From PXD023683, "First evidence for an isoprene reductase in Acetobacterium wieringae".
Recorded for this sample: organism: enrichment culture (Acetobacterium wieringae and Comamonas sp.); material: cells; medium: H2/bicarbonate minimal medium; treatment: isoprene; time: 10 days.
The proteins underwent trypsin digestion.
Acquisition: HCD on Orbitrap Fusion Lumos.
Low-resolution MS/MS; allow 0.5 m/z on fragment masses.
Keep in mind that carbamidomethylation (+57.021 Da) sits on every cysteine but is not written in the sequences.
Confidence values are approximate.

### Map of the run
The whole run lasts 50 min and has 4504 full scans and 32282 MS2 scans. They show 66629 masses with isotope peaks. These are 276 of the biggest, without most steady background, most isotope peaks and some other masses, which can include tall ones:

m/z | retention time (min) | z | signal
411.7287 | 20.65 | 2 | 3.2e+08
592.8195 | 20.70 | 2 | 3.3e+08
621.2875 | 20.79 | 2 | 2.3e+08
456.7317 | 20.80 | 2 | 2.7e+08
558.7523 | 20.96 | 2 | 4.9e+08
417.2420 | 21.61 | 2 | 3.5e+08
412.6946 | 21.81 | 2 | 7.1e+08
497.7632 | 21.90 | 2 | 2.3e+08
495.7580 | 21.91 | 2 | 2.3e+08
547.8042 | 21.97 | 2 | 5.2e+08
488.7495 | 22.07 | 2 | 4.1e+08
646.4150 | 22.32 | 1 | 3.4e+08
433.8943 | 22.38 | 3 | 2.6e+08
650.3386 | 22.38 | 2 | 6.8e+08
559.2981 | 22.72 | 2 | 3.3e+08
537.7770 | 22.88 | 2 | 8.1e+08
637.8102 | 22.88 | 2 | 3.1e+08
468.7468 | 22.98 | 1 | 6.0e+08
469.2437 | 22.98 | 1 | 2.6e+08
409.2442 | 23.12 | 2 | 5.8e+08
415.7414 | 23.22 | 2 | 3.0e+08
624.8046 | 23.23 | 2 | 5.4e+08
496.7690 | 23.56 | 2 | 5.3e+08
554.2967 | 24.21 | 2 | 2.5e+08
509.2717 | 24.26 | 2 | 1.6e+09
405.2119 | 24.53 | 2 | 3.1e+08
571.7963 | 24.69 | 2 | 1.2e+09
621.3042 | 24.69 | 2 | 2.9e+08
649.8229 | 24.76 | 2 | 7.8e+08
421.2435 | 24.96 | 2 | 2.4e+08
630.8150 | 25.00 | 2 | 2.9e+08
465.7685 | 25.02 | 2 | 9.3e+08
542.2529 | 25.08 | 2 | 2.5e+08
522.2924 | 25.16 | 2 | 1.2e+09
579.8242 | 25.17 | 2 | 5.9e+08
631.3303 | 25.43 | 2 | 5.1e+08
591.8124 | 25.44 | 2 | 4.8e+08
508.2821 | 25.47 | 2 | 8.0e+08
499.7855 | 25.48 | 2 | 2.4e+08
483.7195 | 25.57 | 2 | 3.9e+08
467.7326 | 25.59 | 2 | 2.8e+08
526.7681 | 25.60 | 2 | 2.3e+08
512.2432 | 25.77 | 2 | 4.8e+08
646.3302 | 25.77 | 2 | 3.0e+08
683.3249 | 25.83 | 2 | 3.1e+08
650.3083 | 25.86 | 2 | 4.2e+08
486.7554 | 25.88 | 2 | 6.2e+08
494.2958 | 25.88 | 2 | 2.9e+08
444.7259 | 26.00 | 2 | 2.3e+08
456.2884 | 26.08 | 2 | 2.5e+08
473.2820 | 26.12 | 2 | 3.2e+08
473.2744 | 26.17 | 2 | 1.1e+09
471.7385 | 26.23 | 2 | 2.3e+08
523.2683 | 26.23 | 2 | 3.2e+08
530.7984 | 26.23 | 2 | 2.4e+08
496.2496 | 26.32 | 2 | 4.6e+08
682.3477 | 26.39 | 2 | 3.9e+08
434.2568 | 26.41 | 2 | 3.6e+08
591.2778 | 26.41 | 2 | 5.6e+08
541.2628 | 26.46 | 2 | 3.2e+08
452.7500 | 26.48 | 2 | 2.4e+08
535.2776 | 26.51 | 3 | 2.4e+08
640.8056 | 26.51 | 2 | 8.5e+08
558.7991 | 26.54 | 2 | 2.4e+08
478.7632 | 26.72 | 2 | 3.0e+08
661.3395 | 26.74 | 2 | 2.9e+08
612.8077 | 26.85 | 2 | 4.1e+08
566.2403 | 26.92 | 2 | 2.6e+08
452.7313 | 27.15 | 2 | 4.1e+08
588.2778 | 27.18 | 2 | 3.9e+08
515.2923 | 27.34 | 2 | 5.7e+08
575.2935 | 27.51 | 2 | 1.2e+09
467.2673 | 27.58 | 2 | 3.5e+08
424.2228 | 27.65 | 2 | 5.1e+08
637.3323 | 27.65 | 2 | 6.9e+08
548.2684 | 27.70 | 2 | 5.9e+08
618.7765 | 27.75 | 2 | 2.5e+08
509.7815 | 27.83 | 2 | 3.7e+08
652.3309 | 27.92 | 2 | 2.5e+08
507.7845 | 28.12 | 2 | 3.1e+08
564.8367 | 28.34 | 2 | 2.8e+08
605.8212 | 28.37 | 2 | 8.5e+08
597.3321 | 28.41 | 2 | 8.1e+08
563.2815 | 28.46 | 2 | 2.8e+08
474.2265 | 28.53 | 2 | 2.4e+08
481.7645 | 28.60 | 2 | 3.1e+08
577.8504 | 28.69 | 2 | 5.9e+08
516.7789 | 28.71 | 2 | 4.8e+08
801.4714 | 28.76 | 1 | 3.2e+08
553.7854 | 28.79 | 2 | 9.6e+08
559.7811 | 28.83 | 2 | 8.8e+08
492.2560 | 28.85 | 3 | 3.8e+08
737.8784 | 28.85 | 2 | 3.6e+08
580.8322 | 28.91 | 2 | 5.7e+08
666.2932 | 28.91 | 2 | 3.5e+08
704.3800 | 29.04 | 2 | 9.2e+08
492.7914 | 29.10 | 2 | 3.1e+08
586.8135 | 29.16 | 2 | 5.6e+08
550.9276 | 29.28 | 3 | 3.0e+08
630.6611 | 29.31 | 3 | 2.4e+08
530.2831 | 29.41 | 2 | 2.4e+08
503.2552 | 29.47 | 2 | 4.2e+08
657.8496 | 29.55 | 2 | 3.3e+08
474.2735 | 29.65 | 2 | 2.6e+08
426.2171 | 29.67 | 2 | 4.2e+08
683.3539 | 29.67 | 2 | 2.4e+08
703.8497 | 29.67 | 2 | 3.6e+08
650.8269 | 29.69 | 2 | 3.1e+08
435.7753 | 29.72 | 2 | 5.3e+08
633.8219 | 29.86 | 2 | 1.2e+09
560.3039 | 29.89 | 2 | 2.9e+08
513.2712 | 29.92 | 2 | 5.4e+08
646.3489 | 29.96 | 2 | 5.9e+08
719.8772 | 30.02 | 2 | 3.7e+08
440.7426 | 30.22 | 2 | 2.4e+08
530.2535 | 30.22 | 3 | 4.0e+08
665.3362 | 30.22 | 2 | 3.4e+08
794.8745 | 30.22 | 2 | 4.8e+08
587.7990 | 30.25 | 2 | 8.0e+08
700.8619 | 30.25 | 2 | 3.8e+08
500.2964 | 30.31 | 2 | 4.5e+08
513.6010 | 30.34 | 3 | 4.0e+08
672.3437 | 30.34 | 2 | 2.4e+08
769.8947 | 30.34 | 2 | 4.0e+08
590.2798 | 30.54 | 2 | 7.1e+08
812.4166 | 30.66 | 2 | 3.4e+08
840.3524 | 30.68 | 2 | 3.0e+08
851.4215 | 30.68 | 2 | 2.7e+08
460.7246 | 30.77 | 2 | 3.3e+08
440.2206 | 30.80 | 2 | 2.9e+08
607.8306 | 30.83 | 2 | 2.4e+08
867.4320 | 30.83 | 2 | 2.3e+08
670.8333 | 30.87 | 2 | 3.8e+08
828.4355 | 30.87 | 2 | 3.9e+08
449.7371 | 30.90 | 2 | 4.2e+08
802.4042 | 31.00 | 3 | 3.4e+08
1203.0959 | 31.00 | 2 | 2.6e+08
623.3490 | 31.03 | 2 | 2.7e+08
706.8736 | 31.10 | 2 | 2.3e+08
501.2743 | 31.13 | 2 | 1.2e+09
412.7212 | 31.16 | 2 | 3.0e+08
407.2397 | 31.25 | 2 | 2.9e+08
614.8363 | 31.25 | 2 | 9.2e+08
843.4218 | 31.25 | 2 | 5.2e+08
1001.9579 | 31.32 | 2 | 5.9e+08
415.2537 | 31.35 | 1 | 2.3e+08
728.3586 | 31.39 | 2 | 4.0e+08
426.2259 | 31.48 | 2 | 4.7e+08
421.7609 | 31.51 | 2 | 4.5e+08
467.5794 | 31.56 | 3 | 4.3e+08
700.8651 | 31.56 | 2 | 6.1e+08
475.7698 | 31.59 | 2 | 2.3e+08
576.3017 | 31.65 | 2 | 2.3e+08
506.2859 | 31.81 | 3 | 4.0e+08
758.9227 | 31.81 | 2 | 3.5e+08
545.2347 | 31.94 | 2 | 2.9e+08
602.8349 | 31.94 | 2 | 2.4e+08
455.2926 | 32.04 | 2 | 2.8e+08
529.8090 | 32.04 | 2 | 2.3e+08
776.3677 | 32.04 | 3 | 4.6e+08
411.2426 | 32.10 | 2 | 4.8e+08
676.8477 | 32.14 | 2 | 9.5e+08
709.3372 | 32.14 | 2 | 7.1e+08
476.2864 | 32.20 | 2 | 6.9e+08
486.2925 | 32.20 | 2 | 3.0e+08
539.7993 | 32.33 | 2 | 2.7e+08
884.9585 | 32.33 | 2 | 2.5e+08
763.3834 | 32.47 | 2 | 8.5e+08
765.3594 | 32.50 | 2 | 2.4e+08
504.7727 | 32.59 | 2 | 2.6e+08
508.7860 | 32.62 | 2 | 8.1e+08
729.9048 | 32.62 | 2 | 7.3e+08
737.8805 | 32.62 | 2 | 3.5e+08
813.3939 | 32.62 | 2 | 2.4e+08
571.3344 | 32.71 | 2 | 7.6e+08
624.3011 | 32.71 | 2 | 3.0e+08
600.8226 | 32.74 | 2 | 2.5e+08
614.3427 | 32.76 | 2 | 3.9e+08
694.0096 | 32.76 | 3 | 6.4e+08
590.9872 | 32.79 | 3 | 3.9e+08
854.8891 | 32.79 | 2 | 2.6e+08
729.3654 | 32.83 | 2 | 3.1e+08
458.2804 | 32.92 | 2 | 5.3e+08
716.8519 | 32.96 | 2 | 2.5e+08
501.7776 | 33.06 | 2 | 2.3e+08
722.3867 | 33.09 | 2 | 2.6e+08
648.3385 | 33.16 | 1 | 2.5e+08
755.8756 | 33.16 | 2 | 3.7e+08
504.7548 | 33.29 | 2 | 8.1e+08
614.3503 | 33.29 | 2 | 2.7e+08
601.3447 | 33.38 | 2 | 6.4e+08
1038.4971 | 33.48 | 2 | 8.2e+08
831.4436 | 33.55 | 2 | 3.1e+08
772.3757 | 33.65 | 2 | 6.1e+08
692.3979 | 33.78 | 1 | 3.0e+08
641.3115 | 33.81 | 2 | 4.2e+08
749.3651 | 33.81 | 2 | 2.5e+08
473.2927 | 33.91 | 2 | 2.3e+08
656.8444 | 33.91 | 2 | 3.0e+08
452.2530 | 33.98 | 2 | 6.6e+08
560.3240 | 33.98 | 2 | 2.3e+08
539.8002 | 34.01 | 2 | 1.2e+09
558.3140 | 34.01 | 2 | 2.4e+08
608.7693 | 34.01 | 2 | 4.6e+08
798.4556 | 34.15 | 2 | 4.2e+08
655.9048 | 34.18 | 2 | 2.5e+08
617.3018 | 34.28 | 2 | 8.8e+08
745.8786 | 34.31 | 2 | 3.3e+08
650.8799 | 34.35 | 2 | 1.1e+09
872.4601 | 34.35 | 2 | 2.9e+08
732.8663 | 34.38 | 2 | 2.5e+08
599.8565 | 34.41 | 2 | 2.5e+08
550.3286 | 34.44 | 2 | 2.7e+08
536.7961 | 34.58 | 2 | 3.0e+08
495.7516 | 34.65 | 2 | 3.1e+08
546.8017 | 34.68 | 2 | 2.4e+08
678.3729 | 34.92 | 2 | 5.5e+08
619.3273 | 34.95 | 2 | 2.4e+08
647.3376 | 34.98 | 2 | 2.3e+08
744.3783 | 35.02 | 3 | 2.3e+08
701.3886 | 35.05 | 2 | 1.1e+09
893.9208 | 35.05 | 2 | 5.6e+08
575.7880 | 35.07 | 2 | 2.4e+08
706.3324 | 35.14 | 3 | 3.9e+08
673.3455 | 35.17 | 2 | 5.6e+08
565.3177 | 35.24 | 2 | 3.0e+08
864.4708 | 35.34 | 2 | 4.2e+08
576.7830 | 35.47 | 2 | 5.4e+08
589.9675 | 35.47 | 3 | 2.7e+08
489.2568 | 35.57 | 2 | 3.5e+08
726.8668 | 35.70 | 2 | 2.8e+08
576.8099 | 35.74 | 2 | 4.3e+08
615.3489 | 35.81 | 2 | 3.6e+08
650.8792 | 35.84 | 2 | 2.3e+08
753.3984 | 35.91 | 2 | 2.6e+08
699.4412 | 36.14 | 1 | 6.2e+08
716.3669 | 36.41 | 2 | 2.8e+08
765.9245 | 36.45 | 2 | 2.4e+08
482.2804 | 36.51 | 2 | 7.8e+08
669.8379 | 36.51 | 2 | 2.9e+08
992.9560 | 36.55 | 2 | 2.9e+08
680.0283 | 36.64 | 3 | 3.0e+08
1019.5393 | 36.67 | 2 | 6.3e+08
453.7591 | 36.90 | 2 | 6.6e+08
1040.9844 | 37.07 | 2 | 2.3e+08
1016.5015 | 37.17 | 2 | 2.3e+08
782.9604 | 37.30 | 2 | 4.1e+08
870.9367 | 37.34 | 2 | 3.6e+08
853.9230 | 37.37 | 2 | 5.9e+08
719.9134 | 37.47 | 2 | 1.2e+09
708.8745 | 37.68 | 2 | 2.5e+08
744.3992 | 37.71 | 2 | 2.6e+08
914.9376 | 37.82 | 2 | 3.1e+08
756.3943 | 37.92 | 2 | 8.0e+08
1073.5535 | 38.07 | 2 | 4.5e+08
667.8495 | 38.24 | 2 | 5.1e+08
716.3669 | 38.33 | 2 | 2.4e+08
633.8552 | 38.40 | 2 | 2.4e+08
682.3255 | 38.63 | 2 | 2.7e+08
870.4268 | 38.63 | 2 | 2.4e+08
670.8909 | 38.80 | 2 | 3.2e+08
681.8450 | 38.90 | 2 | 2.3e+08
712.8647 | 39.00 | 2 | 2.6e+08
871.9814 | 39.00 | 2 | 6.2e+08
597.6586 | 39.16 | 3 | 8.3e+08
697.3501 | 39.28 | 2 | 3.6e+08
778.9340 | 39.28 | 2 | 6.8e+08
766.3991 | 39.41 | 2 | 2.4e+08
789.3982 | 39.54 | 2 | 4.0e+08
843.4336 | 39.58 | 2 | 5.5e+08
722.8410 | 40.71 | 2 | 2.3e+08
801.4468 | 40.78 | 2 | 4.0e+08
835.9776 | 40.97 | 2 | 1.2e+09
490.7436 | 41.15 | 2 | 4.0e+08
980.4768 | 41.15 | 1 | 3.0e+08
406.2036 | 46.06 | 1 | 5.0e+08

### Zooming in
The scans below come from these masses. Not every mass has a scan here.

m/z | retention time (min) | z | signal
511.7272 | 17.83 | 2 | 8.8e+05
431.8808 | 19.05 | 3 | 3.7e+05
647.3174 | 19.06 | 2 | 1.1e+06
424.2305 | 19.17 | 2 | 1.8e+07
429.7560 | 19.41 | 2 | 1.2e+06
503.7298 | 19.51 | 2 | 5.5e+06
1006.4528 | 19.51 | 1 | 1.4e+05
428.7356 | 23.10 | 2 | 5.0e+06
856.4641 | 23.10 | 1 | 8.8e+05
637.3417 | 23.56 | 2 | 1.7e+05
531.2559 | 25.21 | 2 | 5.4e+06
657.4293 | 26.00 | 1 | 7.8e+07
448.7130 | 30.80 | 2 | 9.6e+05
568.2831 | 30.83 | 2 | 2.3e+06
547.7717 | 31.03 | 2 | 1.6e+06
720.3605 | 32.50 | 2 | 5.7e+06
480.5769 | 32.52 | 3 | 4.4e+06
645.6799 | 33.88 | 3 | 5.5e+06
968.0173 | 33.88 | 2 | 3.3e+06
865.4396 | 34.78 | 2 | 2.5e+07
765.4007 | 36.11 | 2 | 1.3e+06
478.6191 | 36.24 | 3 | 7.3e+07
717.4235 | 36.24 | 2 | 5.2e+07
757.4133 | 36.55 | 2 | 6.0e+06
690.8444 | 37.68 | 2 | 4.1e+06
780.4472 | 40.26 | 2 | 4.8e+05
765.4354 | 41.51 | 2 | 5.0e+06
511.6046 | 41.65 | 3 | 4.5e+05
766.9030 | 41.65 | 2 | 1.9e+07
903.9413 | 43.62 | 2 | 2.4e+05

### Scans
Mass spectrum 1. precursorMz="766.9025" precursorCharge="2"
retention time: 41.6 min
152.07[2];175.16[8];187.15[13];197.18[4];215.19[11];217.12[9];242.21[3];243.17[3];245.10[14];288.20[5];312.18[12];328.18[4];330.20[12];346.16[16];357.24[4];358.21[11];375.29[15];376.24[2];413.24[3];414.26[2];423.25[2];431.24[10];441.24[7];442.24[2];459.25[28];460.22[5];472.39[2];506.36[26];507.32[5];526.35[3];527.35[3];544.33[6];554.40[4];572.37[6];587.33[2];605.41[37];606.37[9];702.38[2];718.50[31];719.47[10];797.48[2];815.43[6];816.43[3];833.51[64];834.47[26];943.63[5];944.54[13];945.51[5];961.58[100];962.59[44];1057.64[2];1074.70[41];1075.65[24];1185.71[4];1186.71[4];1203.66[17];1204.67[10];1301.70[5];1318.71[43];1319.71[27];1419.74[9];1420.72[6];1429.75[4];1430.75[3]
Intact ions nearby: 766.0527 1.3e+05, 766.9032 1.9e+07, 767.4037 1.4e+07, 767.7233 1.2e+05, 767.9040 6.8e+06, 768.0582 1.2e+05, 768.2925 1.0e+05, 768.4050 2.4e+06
Proposed sequence: LTDELQDIVMSIR - 0.99
Fragment annotation: [(175.16, "y1"), (187.15, "a2"), (197.18, "b2-H2O"), (215.19, "b2"), (288.20, "y2"), (312.18, "b3-H2O"), (330.20, "b3"), (357.24, "y3-H2O"), (358.21, "y3-NH3"), (375.29, "y3"), (376.24, "y3 isotope"), (431.24, "a4"), (441.24, "b4-H2O"), (459.25, "b4"), (460.22, "b4 isotope"), (472.39, "y8-H2O 2+"), (506.36, "y4"), (507.32, "y4 isotope"), (544.33, "a5"), (554.40, "b5-H2O"), (572.37, "b5"), (587.33, "y5-H2O"), (605.41, "y5"), (606.37, "y5 isotope"), (718.50, "y6"), (719.47, "y6 isotope"), (797.48, "b7-H2O"), (815.43, "b7"), (833.51, "y7"), (834.47, "y7 isotope"), (943.63, "y8-H2O"), (944.54, "y8-NH3"), (945.51, "y8-NH3 isotope"), (961.58, "y8"), (962.59, "y8 isotope"), (1057.64, "y9-NH3"), (1074.70, "y9"), (1075.65, "y9 isotope"), (1185.71, "y10-H2O"), (1203.66, "y10"), (1204.67, "y10 isotope"), (1301.70, "y11-NH3"), (1318.71, "y11"), (1319.71, "y11 isotope"), (1419.74, "y12"), (1420.72, "y12 isotope")]

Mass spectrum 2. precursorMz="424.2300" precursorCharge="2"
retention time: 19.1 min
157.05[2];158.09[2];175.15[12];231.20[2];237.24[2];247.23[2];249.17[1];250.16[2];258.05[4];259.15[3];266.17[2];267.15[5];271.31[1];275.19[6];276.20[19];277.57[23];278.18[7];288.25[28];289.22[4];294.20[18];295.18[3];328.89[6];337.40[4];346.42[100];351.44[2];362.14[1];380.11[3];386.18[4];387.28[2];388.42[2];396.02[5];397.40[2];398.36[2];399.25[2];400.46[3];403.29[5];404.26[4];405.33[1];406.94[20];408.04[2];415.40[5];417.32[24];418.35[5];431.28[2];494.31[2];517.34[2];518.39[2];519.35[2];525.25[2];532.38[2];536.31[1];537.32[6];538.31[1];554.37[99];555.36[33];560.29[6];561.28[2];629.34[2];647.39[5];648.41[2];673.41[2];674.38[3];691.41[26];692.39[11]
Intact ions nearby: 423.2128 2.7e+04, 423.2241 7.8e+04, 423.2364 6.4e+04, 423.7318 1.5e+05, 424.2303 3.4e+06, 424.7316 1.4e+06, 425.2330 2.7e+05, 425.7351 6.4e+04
Proposed sequence: GVHHELR - 0.99
Fragment annotation: [(175.15, "y1"), (276.20, "b3-H2O"), (277.57, "y4 2+"), (288.25, "y2"), (294.20, "b3"), (346.42, "y5 2+"), (399.25, "y3-H2O"), (403.29, "a4"), (417.32, "y3"), (418.35, "y3 isotope"), (431.28, "b4"), (537.32, "y4-NH3"), (538.31, "y4-NH3 isotope"), (554.37, "y4"), (555.36, "y4 isotope"), (560.29, "b5"), (561.28, "b5 isotope"), (674.38, "y5-NH3"), (691.41, "y5"), (692.39, "y5 isotope")]

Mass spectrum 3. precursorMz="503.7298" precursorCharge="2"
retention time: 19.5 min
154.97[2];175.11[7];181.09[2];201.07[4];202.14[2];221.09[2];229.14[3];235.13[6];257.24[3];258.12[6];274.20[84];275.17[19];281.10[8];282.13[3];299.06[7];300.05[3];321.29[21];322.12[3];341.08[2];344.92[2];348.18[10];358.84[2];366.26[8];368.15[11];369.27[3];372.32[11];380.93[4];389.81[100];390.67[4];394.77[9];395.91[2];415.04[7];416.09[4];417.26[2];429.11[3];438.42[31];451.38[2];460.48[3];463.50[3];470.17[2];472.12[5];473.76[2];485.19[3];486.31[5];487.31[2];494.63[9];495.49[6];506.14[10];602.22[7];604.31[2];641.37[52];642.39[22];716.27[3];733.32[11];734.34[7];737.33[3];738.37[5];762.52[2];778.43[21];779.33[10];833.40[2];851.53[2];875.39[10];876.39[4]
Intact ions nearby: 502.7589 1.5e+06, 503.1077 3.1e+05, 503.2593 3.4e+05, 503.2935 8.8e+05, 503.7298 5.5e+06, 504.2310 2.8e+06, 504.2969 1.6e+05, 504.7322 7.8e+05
Proposed sequence: MPHHDDVR - 0.98
Fragment annotation: [(175.11, "y1"), (201.07, "a2"), (229.14, "b2"), (257.24, "y2-NH3"), (274.20, "y2"), (321.29, "y5 2+"), (348.18, "b3-H2O"), (366.26, "b3"), (372.32, "y3-NH3"), (389.81, "y6 2+"), (438.42, "y7 2+"), (485.19, "b4-H2O"), (486.31, "y4-H2O"), (494.63, "precursor-H2O 2+"), (641.37, "y5"), (642.39, "y5 isotope"), (733.32, "b6"), (778.43, "y6"), (779.33, "y6 isotope"), (875.39, "y7"), (876.39, "y7 isotope")]

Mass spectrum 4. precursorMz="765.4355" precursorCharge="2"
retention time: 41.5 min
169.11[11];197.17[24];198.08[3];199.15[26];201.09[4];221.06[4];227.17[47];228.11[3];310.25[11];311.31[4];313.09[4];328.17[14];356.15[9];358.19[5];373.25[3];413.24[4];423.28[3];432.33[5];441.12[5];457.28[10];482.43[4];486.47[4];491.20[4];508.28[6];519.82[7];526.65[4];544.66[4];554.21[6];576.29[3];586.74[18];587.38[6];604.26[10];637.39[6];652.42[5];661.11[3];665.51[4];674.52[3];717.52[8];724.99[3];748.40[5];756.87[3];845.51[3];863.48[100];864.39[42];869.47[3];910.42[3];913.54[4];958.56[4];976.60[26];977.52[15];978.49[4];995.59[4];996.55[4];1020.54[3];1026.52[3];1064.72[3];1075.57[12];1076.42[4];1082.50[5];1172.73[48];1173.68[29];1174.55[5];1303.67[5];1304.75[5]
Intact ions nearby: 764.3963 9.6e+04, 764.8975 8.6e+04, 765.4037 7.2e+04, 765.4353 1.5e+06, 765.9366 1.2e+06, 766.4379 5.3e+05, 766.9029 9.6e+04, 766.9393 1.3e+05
Proposed sequence: LLMPVIPEETFIK - 0.99
Fragment annotation: [(199.15, "a2"), (227.17, "b2"), (358.19, "b3"), (432.33, "y7 2+"), (491.20, "y4-NH3"), (508.28, "y4"), (554.21, "b5"), (586.74, "y10 2+"), (637.39, "y5"), (652.42, "y11 2+"), (748.40, "y6-H2O"), (845.51, "y7-H2O"), (863.48, "y7"), (864.39, "y7 isotope"), (958.56, "y8-H2O"), (976.60, "y8"), (977.52, "y8 isotope"), (1075.57, "y9"), (1076.42, "y9 isotope"), (1172.73, "y10"), (1173.68, "y10 isotope"), (1303.67, "y11"), (1304.75, "y11 isotope")]

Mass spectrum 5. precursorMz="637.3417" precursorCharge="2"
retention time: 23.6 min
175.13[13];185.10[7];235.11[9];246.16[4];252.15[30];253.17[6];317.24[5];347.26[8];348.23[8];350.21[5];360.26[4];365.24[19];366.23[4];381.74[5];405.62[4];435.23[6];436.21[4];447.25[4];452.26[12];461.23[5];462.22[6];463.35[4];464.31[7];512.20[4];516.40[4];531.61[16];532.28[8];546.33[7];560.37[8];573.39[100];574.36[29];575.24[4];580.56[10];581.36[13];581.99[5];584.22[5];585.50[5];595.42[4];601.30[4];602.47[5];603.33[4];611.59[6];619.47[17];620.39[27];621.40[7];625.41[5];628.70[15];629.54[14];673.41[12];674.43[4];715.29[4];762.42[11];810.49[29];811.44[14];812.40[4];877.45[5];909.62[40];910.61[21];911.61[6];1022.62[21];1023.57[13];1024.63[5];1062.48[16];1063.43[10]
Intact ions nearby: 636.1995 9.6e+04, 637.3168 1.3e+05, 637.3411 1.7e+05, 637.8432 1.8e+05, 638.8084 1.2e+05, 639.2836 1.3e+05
Proposed sequence: NHIVHLNEAAR - 0.99
Fragment annotation: [(175.13, "y1"), (235.11, "b2-NH3"), (246.16, "y2"), (252.15, "b2"), (317.24, "y3"), (347.26, "b3-H2O"), (365.24, "b3"), (366.23, "b3 isotope"), (447.25, "b4-NH3"), (464.31, "b4"), (560.37, "y5"), (573.39, "a5"), (580.56, "y10 2+"), (601.30, "b5"), (628.70, "precursor-H2O 2+"), (673.41, "y6"), (674.43, "y6 isotope"), (810.49, "y7"), (909.62, "y8"), (910.61, "y8 isotope"), (1022.62, "y9"), (1023.57, "y9 isotope")]

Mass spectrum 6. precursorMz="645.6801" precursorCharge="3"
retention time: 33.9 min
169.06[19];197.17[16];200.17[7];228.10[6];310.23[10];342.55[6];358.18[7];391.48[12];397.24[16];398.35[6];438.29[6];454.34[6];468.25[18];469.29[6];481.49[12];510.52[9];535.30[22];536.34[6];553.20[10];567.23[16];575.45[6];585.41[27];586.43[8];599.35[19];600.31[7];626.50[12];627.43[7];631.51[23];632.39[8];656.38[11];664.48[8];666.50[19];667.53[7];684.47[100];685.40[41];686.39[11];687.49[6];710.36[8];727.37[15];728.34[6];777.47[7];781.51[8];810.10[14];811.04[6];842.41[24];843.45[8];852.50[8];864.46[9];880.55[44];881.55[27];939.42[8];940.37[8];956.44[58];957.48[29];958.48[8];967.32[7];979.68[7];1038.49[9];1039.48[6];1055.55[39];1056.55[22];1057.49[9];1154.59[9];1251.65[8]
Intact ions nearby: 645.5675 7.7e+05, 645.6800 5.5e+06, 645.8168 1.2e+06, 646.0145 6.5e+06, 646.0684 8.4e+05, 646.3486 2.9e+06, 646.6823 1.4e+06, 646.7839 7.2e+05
Proposed sequence: KLETIVPVVNDQMASYK - 0.99
Fragment annotation: [(310.23, "y2"), (391.48, "b7 2+"), (397.24, "y3"), (398.35, "y3 isotope"), (454.34, "b4-H2O"), (468.25, "y4"), (469.29, "y4 isotope"), (481.49, "b9-H2O 2+"), (585.41, "b5"), (586.43, "b5 isotope"), (599.35, "y5"), (600.31, "y5 isotope"), (626.50, "y11 2+"), (666.50, "b6-H2O"), (684.47, "b6"), (685.40, "b6 isotope"), (710.36, "y6-NH3"), (727.37, "y6"), (728.34, "y6 isotope"), (781.51, "b7"), (842.41, "y7"), (843.45, "y7 isotope"), (880.55, "b8"), (881.55, "b8 isotope"), (939.42, "y8-NH3"), (956.44, "y8"), (957.48, "y8 isotope"), (979.68, "b9"), (1038.49, "y9-NH3"), (1039.48, "y9-NH3 isotope"), (1055.55, "y9"), (1056.55, "y9 isotope"), (1154.59, "y10"), (1251.65, "y11")]

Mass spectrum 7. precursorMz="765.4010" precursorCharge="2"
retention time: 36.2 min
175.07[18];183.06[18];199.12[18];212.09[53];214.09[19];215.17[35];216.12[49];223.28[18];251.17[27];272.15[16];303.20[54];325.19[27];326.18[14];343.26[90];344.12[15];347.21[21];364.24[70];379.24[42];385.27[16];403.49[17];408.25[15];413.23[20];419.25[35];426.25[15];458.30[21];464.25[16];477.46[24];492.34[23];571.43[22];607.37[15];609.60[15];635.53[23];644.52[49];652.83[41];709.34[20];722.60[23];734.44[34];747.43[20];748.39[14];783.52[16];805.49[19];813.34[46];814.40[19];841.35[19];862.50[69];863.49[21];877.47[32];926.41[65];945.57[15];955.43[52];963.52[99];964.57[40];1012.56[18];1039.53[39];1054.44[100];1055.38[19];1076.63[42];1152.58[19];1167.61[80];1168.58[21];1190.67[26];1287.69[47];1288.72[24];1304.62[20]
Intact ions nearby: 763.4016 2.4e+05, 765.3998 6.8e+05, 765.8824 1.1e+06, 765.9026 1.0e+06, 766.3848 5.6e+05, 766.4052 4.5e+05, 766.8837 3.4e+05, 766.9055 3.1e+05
Proposed sequence: EIPNLTGAYLDPAR - 0.99
Fragment annotation: [(175.07, "y1"), (215.17, "a2"), (325.19, "y3-H2O"), (343.26, "y3"), (403.49, "y7 2+"), (426.25, "a4"), (458.30, "y4"), (571.43, "y5"), (635.53, "y12-H2O 2+"), (644.52, "y12 2+"), (734.44, "y6"), (805.49, "y7"), (862.50, "y8"), (863.49, "y8 isotope"), (945.57, "y9-H2O"), (963.52, "y9"), (964.57, "y9 isotope"), (1076.63, "y10"), (1190.67, "y11"), (1287.69, "y12"), (1288.72, "y12 isotope")]

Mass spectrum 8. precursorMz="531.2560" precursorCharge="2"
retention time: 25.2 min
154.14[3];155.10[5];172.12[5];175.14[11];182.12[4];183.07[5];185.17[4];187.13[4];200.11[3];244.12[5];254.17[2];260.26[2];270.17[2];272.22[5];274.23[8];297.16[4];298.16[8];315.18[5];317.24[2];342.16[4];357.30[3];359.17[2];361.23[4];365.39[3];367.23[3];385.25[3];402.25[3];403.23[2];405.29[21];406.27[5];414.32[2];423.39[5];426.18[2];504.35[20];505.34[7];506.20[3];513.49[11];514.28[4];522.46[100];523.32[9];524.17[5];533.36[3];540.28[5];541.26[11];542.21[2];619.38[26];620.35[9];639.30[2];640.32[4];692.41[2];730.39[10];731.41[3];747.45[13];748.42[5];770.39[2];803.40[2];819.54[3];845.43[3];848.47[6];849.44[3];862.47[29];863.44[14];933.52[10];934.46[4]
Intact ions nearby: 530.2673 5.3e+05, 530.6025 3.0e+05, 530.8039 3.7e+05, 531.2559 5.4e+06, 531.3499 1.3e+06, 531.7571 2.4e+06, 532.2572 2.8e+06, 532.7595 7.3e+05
Proposed sequence: QADQDVMVR - 0.99
Fragment annotation: [(172.12, "a2"), (175.14, "y1"), (182.12, "b2-H2O"), (183.07, "b2-NH3"), (200.11, "b2"), (274.23, "y2"), (297.16, "b3-H2O"), (298.16, "b3-NH3"), (315.18, "b3"), (405.29, "y3"), (406.27, "y3 isotope"), (426.18, "b4-NH3"), (504.35, "y4"), (505.34, "y4 isotope"), (522.46, "precursor-H2O 2+"), (540.28, "b5-H2O"), (541.26, "b5-NH3"), (542.21, "b5-NH3 isotope"), (619.38, "y5"), (620.35, "y5 isotope"), (639.30, "b6-H2O"), (640.32, "b6-NH3"), (730.39, "y6-NH3"), (731.41, "y6-NH3 isotope"), (747.45, "y6"), (748.42, "y6 isotope"), (770.39, "b7-H2O"), (845.43, "y7-NH3"), (862.47, "y7"), (863.44, "y7 isotope"), (933.52, "y8"), (934.46, "y8 isotope")]

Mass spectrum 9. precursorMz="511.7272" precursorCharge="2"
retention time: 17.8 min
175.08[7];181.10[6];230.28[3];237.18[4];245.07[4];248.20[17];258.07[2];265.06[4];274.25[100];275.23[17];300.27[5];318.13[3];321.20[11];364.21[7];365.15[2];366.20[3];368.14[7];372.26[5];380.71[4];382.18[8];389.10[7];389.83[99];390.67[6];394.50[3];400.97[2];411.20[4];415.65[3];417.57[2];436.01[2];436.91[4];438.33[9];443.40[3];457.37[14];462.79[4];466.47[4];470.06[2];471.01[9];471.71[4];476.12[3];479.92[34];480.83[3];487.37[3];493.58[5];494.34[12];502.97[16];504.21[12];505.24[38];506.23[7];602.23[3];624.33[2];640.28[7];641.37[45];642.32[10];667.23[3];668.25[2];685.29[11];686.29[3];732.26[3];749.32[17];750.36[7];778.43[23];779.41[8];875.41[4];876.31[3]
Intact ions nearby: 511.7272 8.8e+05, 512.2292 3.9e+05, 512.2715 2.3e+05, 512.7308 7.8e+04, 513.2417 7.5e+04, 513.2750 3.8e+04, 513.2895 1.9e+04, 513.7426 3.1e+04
Against scan 3, this peptide measures about 15.99 Da heavier. Recurring here: scan 3's y1, y2, y5, y5 2+, y6, y6 2+, y7 and y7 2+. Shifted by that mass: that scan's b2 to 245.07, b3 to 382.18, b6 to 749.32.
Proposed sequence: M[Oxidation]PHHDDVR - 0.99
Fragment annotation: [(175.08, "y1"), (245.07, "b2"), (274.25, "y2"), (321.20, "y5 2+"), (364.21, "b3-H2O"), (365.15, "b3-H2O isotope"), (372.26, "y3-NH3"), (382.18, "b3"), (389.83, "y6 2+"), (438.33, "y7 2+"), (502.97, "precursor-H2O 2+"), (624.33, "y5-NH3"), (641.37, "y5"), (642.32, "y5 isotope"), (749.32, "b6"), (750.36, "b6 isotope"), (778.43, "y6"), (779.41, "y6 isotope"), (875.41, "y7")]

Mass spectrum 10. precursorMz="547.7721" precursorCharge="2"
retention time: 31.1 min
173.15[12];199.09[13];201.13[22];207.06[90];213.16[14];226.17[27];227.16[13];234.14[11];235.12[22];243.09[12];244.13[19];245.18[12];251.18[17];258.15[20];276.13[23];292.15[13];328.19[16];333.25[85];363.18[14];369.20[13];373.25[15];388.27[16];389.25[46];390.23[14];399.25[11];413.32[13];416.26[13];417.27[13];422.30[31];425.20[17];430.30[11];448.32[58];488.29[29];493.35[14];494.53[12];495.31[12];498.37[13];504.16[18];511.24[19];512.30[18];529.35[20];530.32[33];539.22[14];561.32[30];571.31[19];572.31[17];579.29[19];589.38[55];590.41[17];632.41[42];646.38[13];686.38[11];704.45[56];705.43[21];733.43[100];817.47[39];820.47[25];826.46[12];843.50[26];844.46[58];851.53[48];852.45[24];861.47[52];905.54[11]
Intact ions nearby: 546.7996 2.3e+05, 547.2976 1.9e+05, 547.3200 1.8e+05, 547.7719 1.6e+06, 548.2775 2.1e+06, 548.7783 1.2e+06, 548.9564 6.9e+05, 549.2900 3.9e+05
Proposed sequence: ENFDTVLEK - 0.98
Fragment annotation: [(226.17, "b2-H2O"), (244.13, "b2"), (258.15, "y2-H2O"), (276.13, "y2"), (363.18, "a3"), (373.25, "b3-H2O"), (389.25, "y3"), (390.23, "y3 isotope"), (488.29, "y4"), (589.38, "y5"), (590.41, "y5 isotope"), (686.38, "y6-H2O"), (704.45, "y6"), (705.43, "y6 isotope"), (851.53, "y7"), (852.45, "y7 isotope")]

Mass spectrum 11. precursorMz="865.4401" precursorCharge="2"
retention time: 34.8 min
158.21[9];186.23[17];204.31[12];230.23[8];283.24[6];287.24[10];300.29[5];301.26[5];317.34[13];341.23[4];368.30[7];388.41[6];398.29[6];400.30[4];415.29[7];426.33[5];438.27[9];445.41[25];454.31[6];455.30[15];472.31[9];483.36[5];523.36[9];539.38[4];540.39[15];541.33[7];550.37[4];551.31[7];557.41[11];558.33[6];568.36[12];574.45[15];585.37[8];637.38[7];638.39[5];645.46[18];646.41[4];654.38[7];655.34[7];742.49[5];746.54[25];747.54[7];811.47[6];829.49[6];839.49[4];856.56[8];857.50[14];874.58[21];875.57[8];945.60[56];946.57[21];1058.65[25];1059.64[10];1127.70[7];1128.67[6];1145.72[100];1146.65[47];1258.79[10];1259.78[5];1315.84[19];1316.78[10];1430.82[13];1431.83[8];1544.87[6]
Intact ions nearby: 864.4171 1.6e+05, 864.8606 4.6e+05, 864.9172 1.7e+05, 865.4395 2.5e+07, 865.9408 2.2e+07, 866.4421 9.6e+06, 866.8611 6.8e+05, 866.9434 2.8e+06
Proposed sequence: NANDGISLAQTAEGALGK - 0.99
Fragment annotation: [(158.21, "a2"), (186.23, "b2"), (204.31, "y2"), (283.24, "b3-NH3"), (317.34, "y3"), (388.41, "y4"), (398.29, "b4-NH3"), (415.29, "b4"), (445.41, "y5"), (454.31, "b5-H2O"), (455.30, "b5-NH3"), (472.31, "b5"), (557.41, "a6 or y6-NH3"), (568.36, "b6-NH3"), (574.45, "y6"), (585.37, "b6"), (645.46, "y7"), (646.41, "y7 isotope"), (654.38, "b7-H2O"), (746.54, "y8"), (747.54, "y8 isotope"), (839.49, "b9-NH3"), (874.58, "y9"), (875.57, "y9 isotope"), (945.60, "y10"), (946.57, "y10 isotope"), (1058.65, "y11"), (1059.64, "y11 isotope"), (1127.70, "y12-H2O"), (1145.72, "y12"), (1146.65, "y12 isotope"), (1258.79, "y13"), (1259.78, "y13 isotope"), (1315.84, "y14"), (1316.78, "y14 isotope"), (1430.82, "y15"), (1431.83, "y15 isotope"), (1544.87, "y16")]

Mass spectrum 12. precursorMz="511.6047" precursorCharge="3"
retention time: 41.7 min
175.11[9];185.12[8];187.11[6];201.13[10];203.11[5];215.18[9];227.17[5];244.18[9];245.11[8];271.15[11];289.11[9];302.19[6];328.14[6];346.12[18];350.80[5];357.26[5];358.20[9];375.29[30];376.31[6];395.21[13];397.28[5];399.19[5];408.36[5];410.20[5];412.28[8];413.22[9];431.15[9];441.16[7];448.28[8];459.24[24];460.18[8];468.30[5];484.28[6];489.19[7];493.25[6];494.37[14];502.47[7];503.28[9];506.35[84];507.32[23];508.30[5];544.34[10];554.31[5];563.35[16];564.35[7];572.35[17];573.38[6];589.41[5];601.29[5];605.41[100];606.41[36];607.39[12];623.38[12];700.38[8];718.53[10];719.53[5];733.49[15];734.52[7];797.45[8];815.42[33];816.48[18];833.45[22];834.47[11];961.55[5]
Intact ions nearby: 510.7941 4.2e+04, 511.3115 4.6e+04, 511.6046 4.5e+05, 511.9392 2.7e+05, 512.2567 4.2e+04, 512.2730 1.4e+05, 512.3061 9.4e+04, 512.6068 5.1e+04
Same neutral mass as scan 1, at another charge and at about the same time. The peaks in common include scan 1's b7, y1, y3, y4, y5, y6, y7 and y8.
Proposed sequence: LTDELQDIVMSIR - 0.99
Fragment annotation: [(175.11, "y1"), (187.11, "a2"), (215.18, "b2"), (302.19, "a3"), (357.26, "y3-H2O"), (375.29, "y3"), (376.31, "y3 isotope"), (399.19, "b7-H2O 2+"), (441.16, "b4-H2O"), (459.24, "b4"), (460.18, "b4 isotope"), (506.35, "y4"), (507.32, "y4 isotope"), (544.34, "a5"), (554.31, "b5-H2O"), (572.35, "b5"), (573.38, "b5 isotope"), (605.41, "y5"), (606.41, "y5 isotope"), (623.38, "b11 2+"), (700.38, "b6"), (718.53, "y6"), (719.53, "y6 isotope"), (797.45, "b7-H2O"), (815.42, "b7"), (816.48, "b7 isotope"), (833.45, "y7"), (834.47, "y7 isotope"), (961.55, "y8")]

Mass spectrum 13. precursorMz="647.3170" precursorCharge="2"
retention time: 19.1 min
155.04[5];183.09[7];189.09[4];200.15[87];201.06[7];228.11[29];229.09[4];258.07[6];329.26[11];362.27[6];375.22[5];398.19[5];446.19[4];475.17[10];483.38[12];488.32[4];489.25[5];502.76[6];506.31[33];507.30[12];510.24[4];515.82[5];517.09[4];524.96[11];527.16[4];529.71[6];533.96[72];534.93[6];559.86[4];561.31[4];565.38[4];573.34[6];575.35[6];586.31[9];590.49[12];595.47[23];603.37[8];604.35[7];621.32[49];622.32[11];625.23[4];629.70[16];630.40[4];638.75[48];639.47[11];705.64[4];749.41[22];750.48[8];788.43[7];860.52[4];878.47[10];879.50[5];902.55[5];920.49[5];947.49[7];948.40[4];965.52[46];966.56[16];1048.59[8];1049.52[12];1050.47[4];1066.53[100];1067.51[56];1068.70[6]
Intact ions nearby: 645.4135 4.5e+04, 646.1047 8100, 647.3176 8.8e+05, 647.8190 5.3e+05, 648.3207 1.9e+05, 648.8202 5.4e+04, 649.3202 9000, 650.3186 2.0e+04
Proposed sequence: NITSEKN[Deamidated]GSSQK - 0.99
Fragment annotation: [(200.15, "a2"), (228.11, "b2"), (329.26, "b3"), (362.27, "y3"), (375.22, "y7 2+"), (398.19, "b4-H2O"), (483.38, "y9 2+"), (488.32, "y5-H2O"), (489.25, "y5-NH3"), (506.31, "y5"), (507.30, "y5 isotope"), (524.96, "y10-H2O 2+"), (533.96, "y10 2+"), (590.49, "y11 2+"), (603.37, "y6-H2O"), (621.32, "y6"), (622.32, "y6 isotope"), (638.75, "precursor-H2O 2+"), (749.41, "y7"), (750.48, "y7 isotope"), (788.43, "b7"), (860.52, "y8-H2O"), (878.47, "y8"), (879.50, "y8 isotope"), (947.49, "y9-H2O"), (965.52, "y9"), (966.56, "y9 isotope"), (1048.59, "y10-H2O"), (1049.52, "y10-NH3"), (1050.47, "y10-NH3 isotope"), (1066.53, "y10"), (1067.51, "y10 isotope")]

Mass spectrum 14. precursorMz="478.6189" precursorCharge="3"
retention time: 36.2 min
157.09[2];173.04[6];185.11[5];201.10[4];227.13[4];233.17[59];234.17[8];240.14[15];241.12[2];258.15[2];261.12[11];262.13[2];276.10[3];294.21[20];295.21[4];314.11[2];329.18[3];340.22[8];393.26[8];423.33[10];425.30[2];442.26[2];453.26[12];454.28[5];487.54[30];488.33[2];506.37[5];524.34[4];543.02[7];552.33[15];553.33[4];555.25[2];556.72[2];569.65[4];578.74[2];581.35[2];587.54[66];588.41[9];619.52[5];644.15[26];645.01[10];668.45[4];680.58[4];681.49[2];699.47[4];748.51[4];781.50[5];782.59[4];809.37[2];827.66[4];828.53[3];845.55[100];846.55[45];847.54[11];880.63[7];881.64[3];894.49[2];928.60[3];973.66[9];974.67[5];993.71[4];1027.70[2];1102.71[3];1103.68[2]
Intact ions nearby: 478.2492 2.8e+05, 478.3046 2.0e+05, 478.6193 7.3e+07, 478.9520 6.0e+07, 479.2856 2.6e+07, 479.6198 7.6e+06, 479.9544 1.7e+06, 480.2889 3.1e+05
Proposed sequence: FLAEKPELLVFK - 0.99
Fragment annotation: [(233.17, "a2"), (261.12, "b2"), (294.21, "y2"), (393.26, "y3"), (423.33, "y7 2+"), (487.54, "y8 2+"), (506.37, "y4"), (587.54, "y10 2+"), (619.52, "y5"), (644.15, "y11 2+"), (668.45, "b6-H2O"), (748.51, "y6"), (845.55, "y7"), (846.55, "y7 isotope"), (928.60, "b8"), (973.66, "y8"), (974.67, "y8 isotope"), (1102.71, "y9"), (1103.68, "y9 isotope")]

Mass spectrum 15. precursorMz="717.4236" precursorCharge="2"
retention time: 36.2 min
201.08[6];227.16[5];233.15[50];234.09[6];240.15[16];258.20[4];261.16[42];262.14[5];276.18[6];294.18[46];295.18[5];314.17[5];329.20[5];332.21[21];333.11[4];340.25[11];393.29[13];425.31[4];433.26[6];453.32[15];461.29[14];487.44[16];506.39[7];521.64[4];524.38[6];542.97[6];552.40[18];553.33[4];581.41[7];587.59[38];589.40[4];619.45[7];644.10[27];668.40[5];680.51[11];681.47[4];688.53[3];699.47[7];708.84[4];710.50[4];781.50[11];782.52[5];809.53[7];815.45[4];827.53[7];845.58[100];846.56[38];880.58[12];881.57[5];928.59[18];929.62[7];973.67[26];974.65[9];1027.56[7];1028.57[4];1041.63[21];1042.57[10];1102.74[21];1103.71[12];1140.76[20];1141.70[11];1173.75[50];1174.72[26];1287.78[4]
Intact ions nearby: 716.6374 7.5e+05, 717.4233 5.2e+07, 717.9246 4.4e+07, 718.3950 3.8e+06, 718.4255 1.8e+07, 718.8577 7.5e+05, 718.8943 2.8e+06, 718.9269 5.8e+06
The same neutral mass as scan 14, in a different charge state and at about the same time. Shared peaks include that scan's y4, y5, y7, y8, y8 2+, y9, y10 2+ and y11 2+.
Proposed sequence: FLAEKPELLVFK - 0.99
Fragment annotation: [(233.15, "a2"), (261.16, "b2"), (276.18, "y2-H2O"), (294.18, "y2"), (314.17, "b3-H2O"), (332.21, "b3"), (393.29, "y3"), (433.26, "a4"), (461.29, "b4"), (487.44, "y8 2+"), (506.39, "y4"), (587.59, "y10 2+"), (589.40, "b5"), (619.45, "y5"), (644.10, "y11 2+"), (668.40, "b6-H2O"), (815.45, "b7"), (827.53, "y7-H2O"), (845.58, "y7"), (846.56, "y7 isotope"), (928.59, "b8"), (929.62, "b8 isotope"), (973.67, "y8"), (974.65, "y8 isotope"), (1041.63, "b9"), (1042.57, "b9 isotope"), (1102.74, "y9"), (1103.71, "y9 isotope"), (1140.76, "b10"), (1141.70, "b10 isotope"), (1173.75, "y10"), (1174.72, "y10 isotope"), (1287.78, "b11")]

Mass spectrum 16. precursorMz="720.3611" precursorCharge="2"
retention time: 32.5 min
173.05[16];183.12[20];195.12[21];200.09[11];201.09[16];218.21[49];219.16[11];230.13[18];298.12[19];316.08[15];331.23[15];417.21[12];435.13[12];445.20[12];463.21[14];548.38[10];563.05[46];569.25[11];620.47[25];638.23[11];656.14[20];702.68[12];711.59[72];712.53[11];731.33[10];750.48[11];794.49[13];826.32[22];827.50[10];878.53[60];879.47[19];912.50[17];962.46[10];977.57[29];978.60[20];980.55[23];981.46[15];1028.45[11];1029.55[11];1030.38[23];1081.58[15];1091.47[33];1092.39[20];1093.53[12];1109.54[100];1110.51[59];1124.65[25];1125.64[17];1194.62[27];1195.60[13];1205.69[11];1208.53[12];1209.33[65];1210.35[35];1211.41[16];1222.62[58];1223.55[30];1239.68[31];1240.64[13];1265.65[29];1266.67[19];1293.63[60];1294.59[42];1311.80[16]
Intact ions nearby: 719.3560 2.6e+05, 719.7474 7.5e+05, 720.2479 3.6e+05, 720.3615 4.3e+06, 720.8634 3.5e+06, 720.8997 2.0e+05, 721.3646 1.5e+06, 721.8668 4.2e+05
Proposed sequence: EADFVFRDEIAK - 0.99
Fragment annotation: [(173.05, "a2"), (183.12, "b2-H2O"), (200.09, "y2-H2O"), (201.09, "b2"), (218.21, "y2"), (298.12, "b3-H2O"), (316.08, "b3"), (331.23, "y3"), (435.13, "a4"), (445.20, "b4-H2O"), (463.21, "b4"), (563.05, "y9 2+"), (620.47, "y10 2+"), (656.14, "y11 2+"), (711.59, "precursor-H2O 2+"), (731.33, "y6"), (878.53, "y7"), (879.47, "y7 isotope"), (962.46, "b8-H2O"), (977.57, "y8"), (978.60, "y8 isotope"), (980.55, "b8"), (981.46, "b8 isotope"), (1081.58, "a9"), (1091.47, "b9-H2O"), (1092.39, "b9-H2O isotope"), (1109.54, "b9"), (1110.51, "b9 isotope"), (1124.65, "y9"), (1125.64, "y9 isotope"), (1194.62, "a10"), (1205.69, "b10-NH3"), (1222.62, "b10"), (1223.55, "b10 isotope"), (1239.68, "y10"), (1240.64, "y10 isotope"), (1265.65, "a11"), (1293.63, "b11"), (1294.59, "b11 isotope")]

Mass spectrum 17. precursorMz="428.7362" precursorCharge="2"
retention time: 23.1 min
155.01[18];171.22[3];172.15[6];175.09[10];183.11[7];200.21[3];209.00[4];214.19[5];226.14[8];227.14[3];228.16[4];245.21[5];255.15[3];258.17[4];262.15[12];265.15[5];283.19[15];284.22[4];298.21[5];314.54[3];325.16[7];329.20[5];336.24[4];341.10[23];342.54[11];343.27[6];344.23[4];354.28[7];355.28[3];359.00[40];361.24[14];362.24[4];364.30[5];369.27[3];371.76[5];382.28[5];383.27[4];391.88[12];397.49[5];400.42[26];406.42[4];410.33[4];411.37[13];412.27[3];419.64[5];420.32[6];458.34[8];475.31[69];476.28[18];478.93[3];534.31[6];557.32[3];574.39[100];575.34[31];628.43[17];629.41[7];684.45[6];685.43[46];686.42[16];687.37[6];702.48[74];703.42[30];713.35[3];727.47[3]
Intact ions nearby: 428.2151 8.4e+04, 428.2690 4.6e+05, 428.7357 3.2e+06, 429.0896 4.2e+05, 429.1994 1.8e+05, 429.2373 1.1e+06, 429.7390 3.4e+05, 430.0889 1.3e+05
Proposed sequence: GPQVNVSR - 0.98
Fragment annotation: [(155.01, "b2"), (175.09, "y1"), (255.15, "a3"), (262.15, "y2"), (265.15, "b3-H2O"), (283.19, "b3"), (354.28, "a4"), (361.24, "y3"), (362.24, "y3 isotope"), (364.30, "b4-H2O"), (382.28, "b4"), (400.42, "y7 2+"), (458.34, "y4-NH3"), (475.31, "y4"), (476.28, "y4 isotope"), (557.32, "y5-NH3"), (574.39, "y5"), (575.34, "y5 isotope"), (684.45, "y6-H2O"), (685.43, "y6-NH3"), (686.42, "y6-NH3 isotope"), (702.48, "y6"), (703.42, "y6 isotope")]

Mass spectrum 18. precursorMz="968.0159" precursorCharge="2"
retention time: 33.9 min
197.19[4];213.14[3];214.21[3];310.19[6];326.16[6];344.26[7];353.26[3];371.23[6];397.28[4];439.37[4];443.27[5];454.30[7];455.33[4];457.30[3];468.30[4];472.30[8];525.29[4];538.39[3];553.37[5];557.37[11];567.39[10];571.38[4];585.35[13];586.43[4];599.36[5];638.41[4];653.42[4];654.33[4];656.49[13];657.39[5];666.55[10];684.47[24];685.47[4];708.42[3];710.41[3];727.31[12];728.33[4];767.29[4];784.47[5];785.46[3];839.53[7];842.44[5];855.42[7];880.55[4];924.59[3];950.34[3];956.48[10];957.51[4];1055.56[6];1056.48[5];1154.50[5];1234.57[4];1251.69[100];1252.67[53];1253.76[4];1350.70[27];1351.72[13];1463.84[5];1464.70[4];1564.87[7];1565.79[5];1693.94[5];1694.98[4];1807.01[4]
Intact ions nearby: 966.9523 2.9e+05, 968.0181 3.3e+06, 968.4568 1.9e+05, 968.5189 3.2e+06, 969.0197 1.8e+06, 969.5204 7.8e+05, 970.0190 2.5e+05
Same neutral mass as scan 6, in a different charge state and at about the same time. Recurring here: that scan's y4, y5, y6, y7, y8, y9, y10 and y11.
Proposed sequence: KLETIVPVVNDQMASYK - 0.99
Fragment annotation: [(214.21, "a2"), (310.19, "y2"), (353.26, "b3-H2O"), (371.23, "b3"), (397.28, "y3"), (454.30, "b4-H2O"), (468.30, "y4"), (472.30, "b4"), (557.37, "a5"), (567.39, "b5-H2O"), (585.35, "b5"), (586.43, "b5 isotope"), (599.36, "y5"), (656.49, "a6"), (666.55, "b6-H2O"), (684.47, "b6"), (685.47, "b6 isotope"), (710.41, "y6-NH3"), (727.31, "y6"), (728.33, "y6 isotope"), (842.44, "y7"), (880.55, "b8"), (956.48, "y8"), (957.51, "y8 isotope"), (1055.56, "y9"), (1056.48, "y9 isotope"), (1154.50, "y10"), (1234.57, "y11-NH3"), (1251.69, "y11"), (1252.67, "y11 isotope"), (1350.70, "y12"), (1351.72, "y12 isotope"), (1463.84, "y13"), (1464.70, "y13 isotope"), (1564.87, "y14"), (1565.79, "y14 isotope"), (1693.94, "y15"), (1694.98, "y15 isotope"), (1807.01, "y16")]

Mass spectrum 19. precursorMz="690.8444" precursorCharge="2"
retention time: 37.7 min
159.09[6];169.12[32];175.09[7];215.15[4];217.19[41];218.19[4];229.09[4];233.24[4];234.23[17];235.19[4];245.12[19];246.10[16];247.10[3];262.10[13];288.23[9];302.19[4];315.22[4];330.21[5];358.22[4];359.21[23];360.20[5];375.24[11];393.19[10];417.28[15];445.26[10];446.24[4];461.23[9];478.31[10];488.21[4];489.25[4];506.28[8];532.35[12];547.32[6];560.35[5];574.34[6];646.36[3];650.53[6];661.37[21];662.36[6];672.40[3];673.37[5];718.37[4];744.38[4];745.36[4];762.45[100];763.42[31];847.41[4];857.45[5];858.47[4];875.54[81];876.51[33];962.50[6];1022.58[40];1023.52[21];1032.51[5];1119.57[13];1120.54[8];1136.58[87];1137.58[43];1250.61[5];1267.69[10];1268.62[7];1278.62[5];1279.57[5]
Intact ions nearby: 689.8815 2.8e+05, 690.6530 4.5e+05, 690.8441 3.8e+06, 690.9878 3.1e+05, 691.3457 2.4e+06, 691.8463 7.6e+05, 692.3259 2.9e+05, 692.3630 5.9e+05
Proposed sequence: LMNFLTEDEIR - 0.50; LMNFLTEDELR - 0.50
Fragment annotation (best match): [(175.09, "y1"), (217.19, "a2"), (245.12, "b2"), (288.23, "y2"), (359.21, "b3"), (360.20, "b3 isotope"), (417.28, "y3"), (478.31, "a4"), (488.21, "b4-H2O"), (489.25, "b4-NH3"), (506.28, "b4"), (532.35, "y4"), (661.37, "y5"), (662.36, "y5 isotope"), (744.38, "y6-H2O"), (745.36, "y6-NH3"), (762.45, "y6"), (763.42, "y6 isotope"), (857.45, "y7-H2O"), (875.54, "y7"), (876.51, "y7 isotope"), (1022.58, "y8"), (1023.52, "y8 isotope"), (1119.57, "y9-NH3"), (1120.54, "y9-NH3 isotope"), (1136.58, "y9"), (1137.58, "y9 isotope"), (1250.61, "y10-NH3"), (1267.69, "y10"), (1268.62, "y10 isotope")]

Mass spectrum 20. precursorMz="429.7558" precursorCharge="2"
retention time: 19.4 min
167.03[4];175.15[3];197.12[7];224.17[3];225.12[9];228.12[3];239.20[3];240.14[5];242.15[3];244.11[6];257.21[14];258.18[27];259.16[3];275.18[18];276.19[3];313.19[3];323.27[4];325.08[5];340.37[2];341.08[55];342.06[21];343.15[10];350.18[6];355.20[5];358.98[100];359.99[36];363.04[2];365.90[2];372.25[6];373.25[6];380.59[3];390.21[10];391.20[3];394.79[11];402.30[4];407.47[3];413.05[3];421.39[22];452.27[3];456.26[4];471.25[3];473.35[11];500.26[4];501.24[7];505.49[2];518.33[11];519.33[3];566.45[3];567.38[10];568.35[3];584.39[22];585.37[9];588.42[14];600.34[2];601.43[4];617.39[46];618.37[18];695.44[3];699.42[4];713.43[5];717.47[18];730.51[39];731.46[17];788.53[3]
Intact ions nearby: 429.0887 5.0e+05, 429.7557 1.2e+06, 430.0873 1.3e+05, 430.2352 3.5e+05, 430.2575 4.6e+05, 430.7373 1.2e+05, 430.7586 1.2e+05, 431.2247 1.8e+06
Proposed sequence: KLVQDQK - 0.90
Fragment annotation: [(224.17, "b2-H2O"), (225.12, "b2-NH3"), (242.15, "b2"), (257.21, "y2-H2O"), (258.18, "y2-NH3"), (275.18, "y2"), (323.27, "b3-H2O"), (372.25, "y3-H2O"), (373.25, "y3-NH3"), (390.21, "y3"), (391.20, "y3 isotope"), (452.27, "b4-NH3"), (500.26, "y4-H2O"), (501.24, "y4-NH3"), (518.33, "y4"), (519.33, "y4 isotope"), (566.45, "b5-H2O"), (567.38, "b5-NH3"), (568.35, "b5-NH3 isotope"), (584.39, "b5"), (585.37, "b5 isotope"), (600.34, "y5-NH3"), (617.39, "y5"), (618.37, "y5 isotope"), (695.44, "b6-NH3"), (713.43, "y6-NH3"), (730.51, "y6"), (731.46, "y6 isotope")]

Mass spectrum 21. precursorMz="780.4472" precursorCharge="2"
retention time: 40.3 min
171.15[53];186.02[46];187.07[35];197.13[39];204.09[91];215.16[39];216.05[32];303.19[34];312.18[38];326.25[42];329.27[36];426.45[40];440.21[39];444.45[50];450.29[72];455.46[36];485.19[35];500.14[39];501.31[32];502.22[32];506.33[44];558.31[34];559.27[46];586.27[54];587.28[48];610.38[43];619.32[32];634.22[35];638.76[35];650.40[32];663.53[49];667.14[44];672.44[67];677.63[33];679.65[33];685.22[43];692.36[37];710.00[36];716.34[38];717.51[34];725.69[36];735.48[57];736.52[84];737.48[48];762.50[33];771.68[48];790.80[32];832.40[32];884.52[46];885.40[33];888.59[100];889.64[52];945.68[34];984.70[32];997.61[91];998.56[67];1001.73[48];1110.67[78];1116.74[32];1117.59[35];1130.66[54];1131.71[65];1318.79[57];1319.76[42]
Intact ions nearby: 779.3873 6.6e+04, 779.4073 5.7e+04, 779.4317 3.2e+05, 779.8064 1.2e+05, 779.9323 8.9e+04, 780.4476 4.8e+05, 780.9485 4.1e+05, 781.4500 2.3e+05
Proposed sequence: KLAMDIPDIIFVGK - 0.99
Fragment annotation: [(204.09, "y2"), (303.19, "y3"), (444.45, "b4"), (450.29, "y4"), (559.27, "b5"), (672.44, "b6"), (771.68, "precursor-H2O 2+"), (884.52, "b8"), (885.40, "b8 isotope"), (888.59, "y8"), (889.64, "y8 isotope"), (997.61, "b9"), (998.56, "b9 isotope"), (1001.73, "y9"), (1110.67, "b10"), (1116.74, "y10"), (1318.79, "y12"), (1319.76, "y12 isotope")]

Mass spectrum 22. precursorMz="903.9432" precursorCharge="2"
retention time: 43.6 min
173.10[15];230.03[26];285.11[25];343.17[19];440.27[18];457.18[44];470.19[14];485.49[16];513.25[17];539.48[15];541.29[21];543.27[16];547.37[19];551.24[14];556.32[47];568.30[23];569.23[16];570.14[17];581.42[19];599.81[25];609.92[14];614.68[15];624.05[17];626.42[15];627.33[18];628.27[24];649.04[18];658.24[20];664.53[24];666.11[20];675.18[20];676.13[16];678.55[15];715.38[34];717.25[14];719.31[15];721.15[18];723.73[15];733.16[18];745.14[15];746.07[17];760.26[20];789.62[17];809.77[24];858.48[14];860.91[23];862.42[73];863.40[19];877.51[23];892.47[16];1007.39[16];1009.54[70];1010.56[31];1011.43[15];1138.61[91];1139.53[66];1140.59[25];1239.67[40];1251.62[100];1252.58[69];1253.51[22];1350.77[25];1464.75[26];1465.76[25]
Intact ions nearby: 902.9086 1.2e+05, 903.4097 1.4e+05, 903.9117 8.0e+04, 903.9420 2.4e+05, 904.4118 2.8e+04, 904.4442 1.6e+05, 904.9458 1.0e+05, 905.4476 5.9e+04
Proposed sequence: [Carbamyl]-EGLNVLEFFSSTHGAR - 0.90
Fragment annotation: [(173.10, "b1"), (230.03, "b2"), (285.11, "y3-H2O"), (343.17, "b3"), (440.27, "y4"), (457.18, "b4"), (541.29, "y5"), (556.32, "b5"), (626.42, "y11 2+"), (628.27, "y6"), (715.38, "y7"), (733.16, "y13 2+"), (789.62, "y14 2+"), (862.42, "y8"), (863.40, "y8 isotope"), (1009.54, "y9"), (1010.56, "y9 isotope"), (1138.61, "y10"), (1139.53, "y10 isotope"), (1251.62, "y11"), (1252.58, "y11 isotope"), (1350.77, "y12"), (1464.75, "y13"), (1465.76, "y13 isotope")]

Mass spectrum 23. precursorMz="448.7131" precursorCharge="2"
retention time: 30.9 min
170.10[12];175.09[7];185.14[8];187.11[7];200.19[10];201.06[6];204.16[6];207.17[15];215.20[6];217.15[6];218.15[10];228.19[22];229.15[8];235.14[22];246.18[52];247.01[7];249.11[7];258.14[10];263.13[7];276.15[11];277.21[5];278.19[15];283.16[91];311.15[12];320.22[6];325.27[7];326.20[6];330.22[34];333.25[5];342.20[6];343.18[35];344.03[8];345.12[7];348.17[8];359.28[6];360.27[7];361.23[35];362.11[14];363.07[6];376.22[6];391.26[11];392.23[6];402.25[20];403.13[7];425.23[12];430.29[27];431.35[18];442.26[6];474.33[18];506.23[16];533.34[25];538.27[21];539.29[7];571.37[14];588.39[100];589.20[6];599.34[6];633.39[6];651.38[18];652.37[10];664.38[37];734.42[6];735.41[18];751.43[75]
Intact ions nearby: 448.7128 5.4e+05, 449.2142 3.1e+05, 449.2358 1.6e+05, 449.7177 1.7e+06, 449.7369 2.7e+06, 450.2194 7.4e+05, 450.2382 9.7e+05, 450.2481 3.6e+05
Proposed sequence: NMLFDEK - 0.90
Fragment annotation: [(218.15, "a2"), (228.19, "b2-H2O"), (246.18, "b2"), (258.14, "y2-H2O"), (276.15, "y2"), (342.20, "b3-NH3"), (359.28, "b3"), (391.26, "y3"), (506.23, "b4"), (538.27, "y4"), (539.29, "y4 isotope"), (633.39, "y5-H2O"), (651.38, "y5")]

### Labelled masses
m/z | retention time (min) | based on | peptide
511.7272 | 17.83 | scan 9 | M[Oxidation]PHHDDVR
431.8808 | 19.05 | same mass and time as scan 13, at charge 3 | NITSEKN[Deamidated]GSSQK
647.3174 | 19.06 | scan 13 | NITSEKN[Deamidated]GSSQK
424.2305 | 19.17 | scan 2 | GVHHELR
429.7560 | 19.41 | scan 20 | KLVQDQK
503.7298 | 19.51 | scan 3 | MPHHDDVR
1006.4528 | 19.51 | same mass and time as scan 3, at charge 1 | MPHHDDVR
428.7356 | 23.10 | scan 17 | GPQVNVSR
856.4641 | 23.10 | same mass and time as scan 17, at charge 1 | GPQVNVSR
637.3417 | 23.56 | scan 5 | NHIVHLNEAAR
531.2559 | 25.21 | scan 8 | QADQDVMVR
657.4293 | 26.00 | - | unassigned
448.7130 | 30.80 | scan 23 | NMLFDEK
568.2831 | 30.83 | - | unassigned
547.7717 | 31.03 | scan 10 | ENFDTVLEK
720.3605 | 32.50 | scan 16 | EADFVFRDEIAK
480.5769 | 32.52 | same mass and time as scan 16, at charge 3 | EADFVFRDEIAK
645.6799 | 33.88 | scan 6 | KLETIVPVVNDQMASYK
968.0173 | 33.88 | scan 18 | KLETIVPVVNDQMASYK
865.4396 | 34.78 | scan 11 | NANDGISLAQTAEGALGK
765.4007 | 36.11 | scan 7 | EIPNLTGAYLDPAR
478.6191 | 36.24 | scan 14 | FLAEKPELLVFK
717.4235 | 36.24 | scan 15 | FLAEKPELLVFK
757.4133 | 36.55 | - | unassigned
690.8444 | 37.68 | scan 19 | LMNFLTEDEIR (I or L uncertain)
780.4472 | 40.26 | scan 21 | KLAMDIPDIIFVGK
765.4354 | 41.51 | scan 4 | LLMPVIPEETFIK
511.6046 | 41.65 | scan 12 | LTDELQDIVMSIR
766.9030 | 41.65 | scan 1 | LTDELQDIVMSIR
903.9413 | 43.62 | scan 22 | [Carbamyl]-EGLNVLEFFSSTHGAR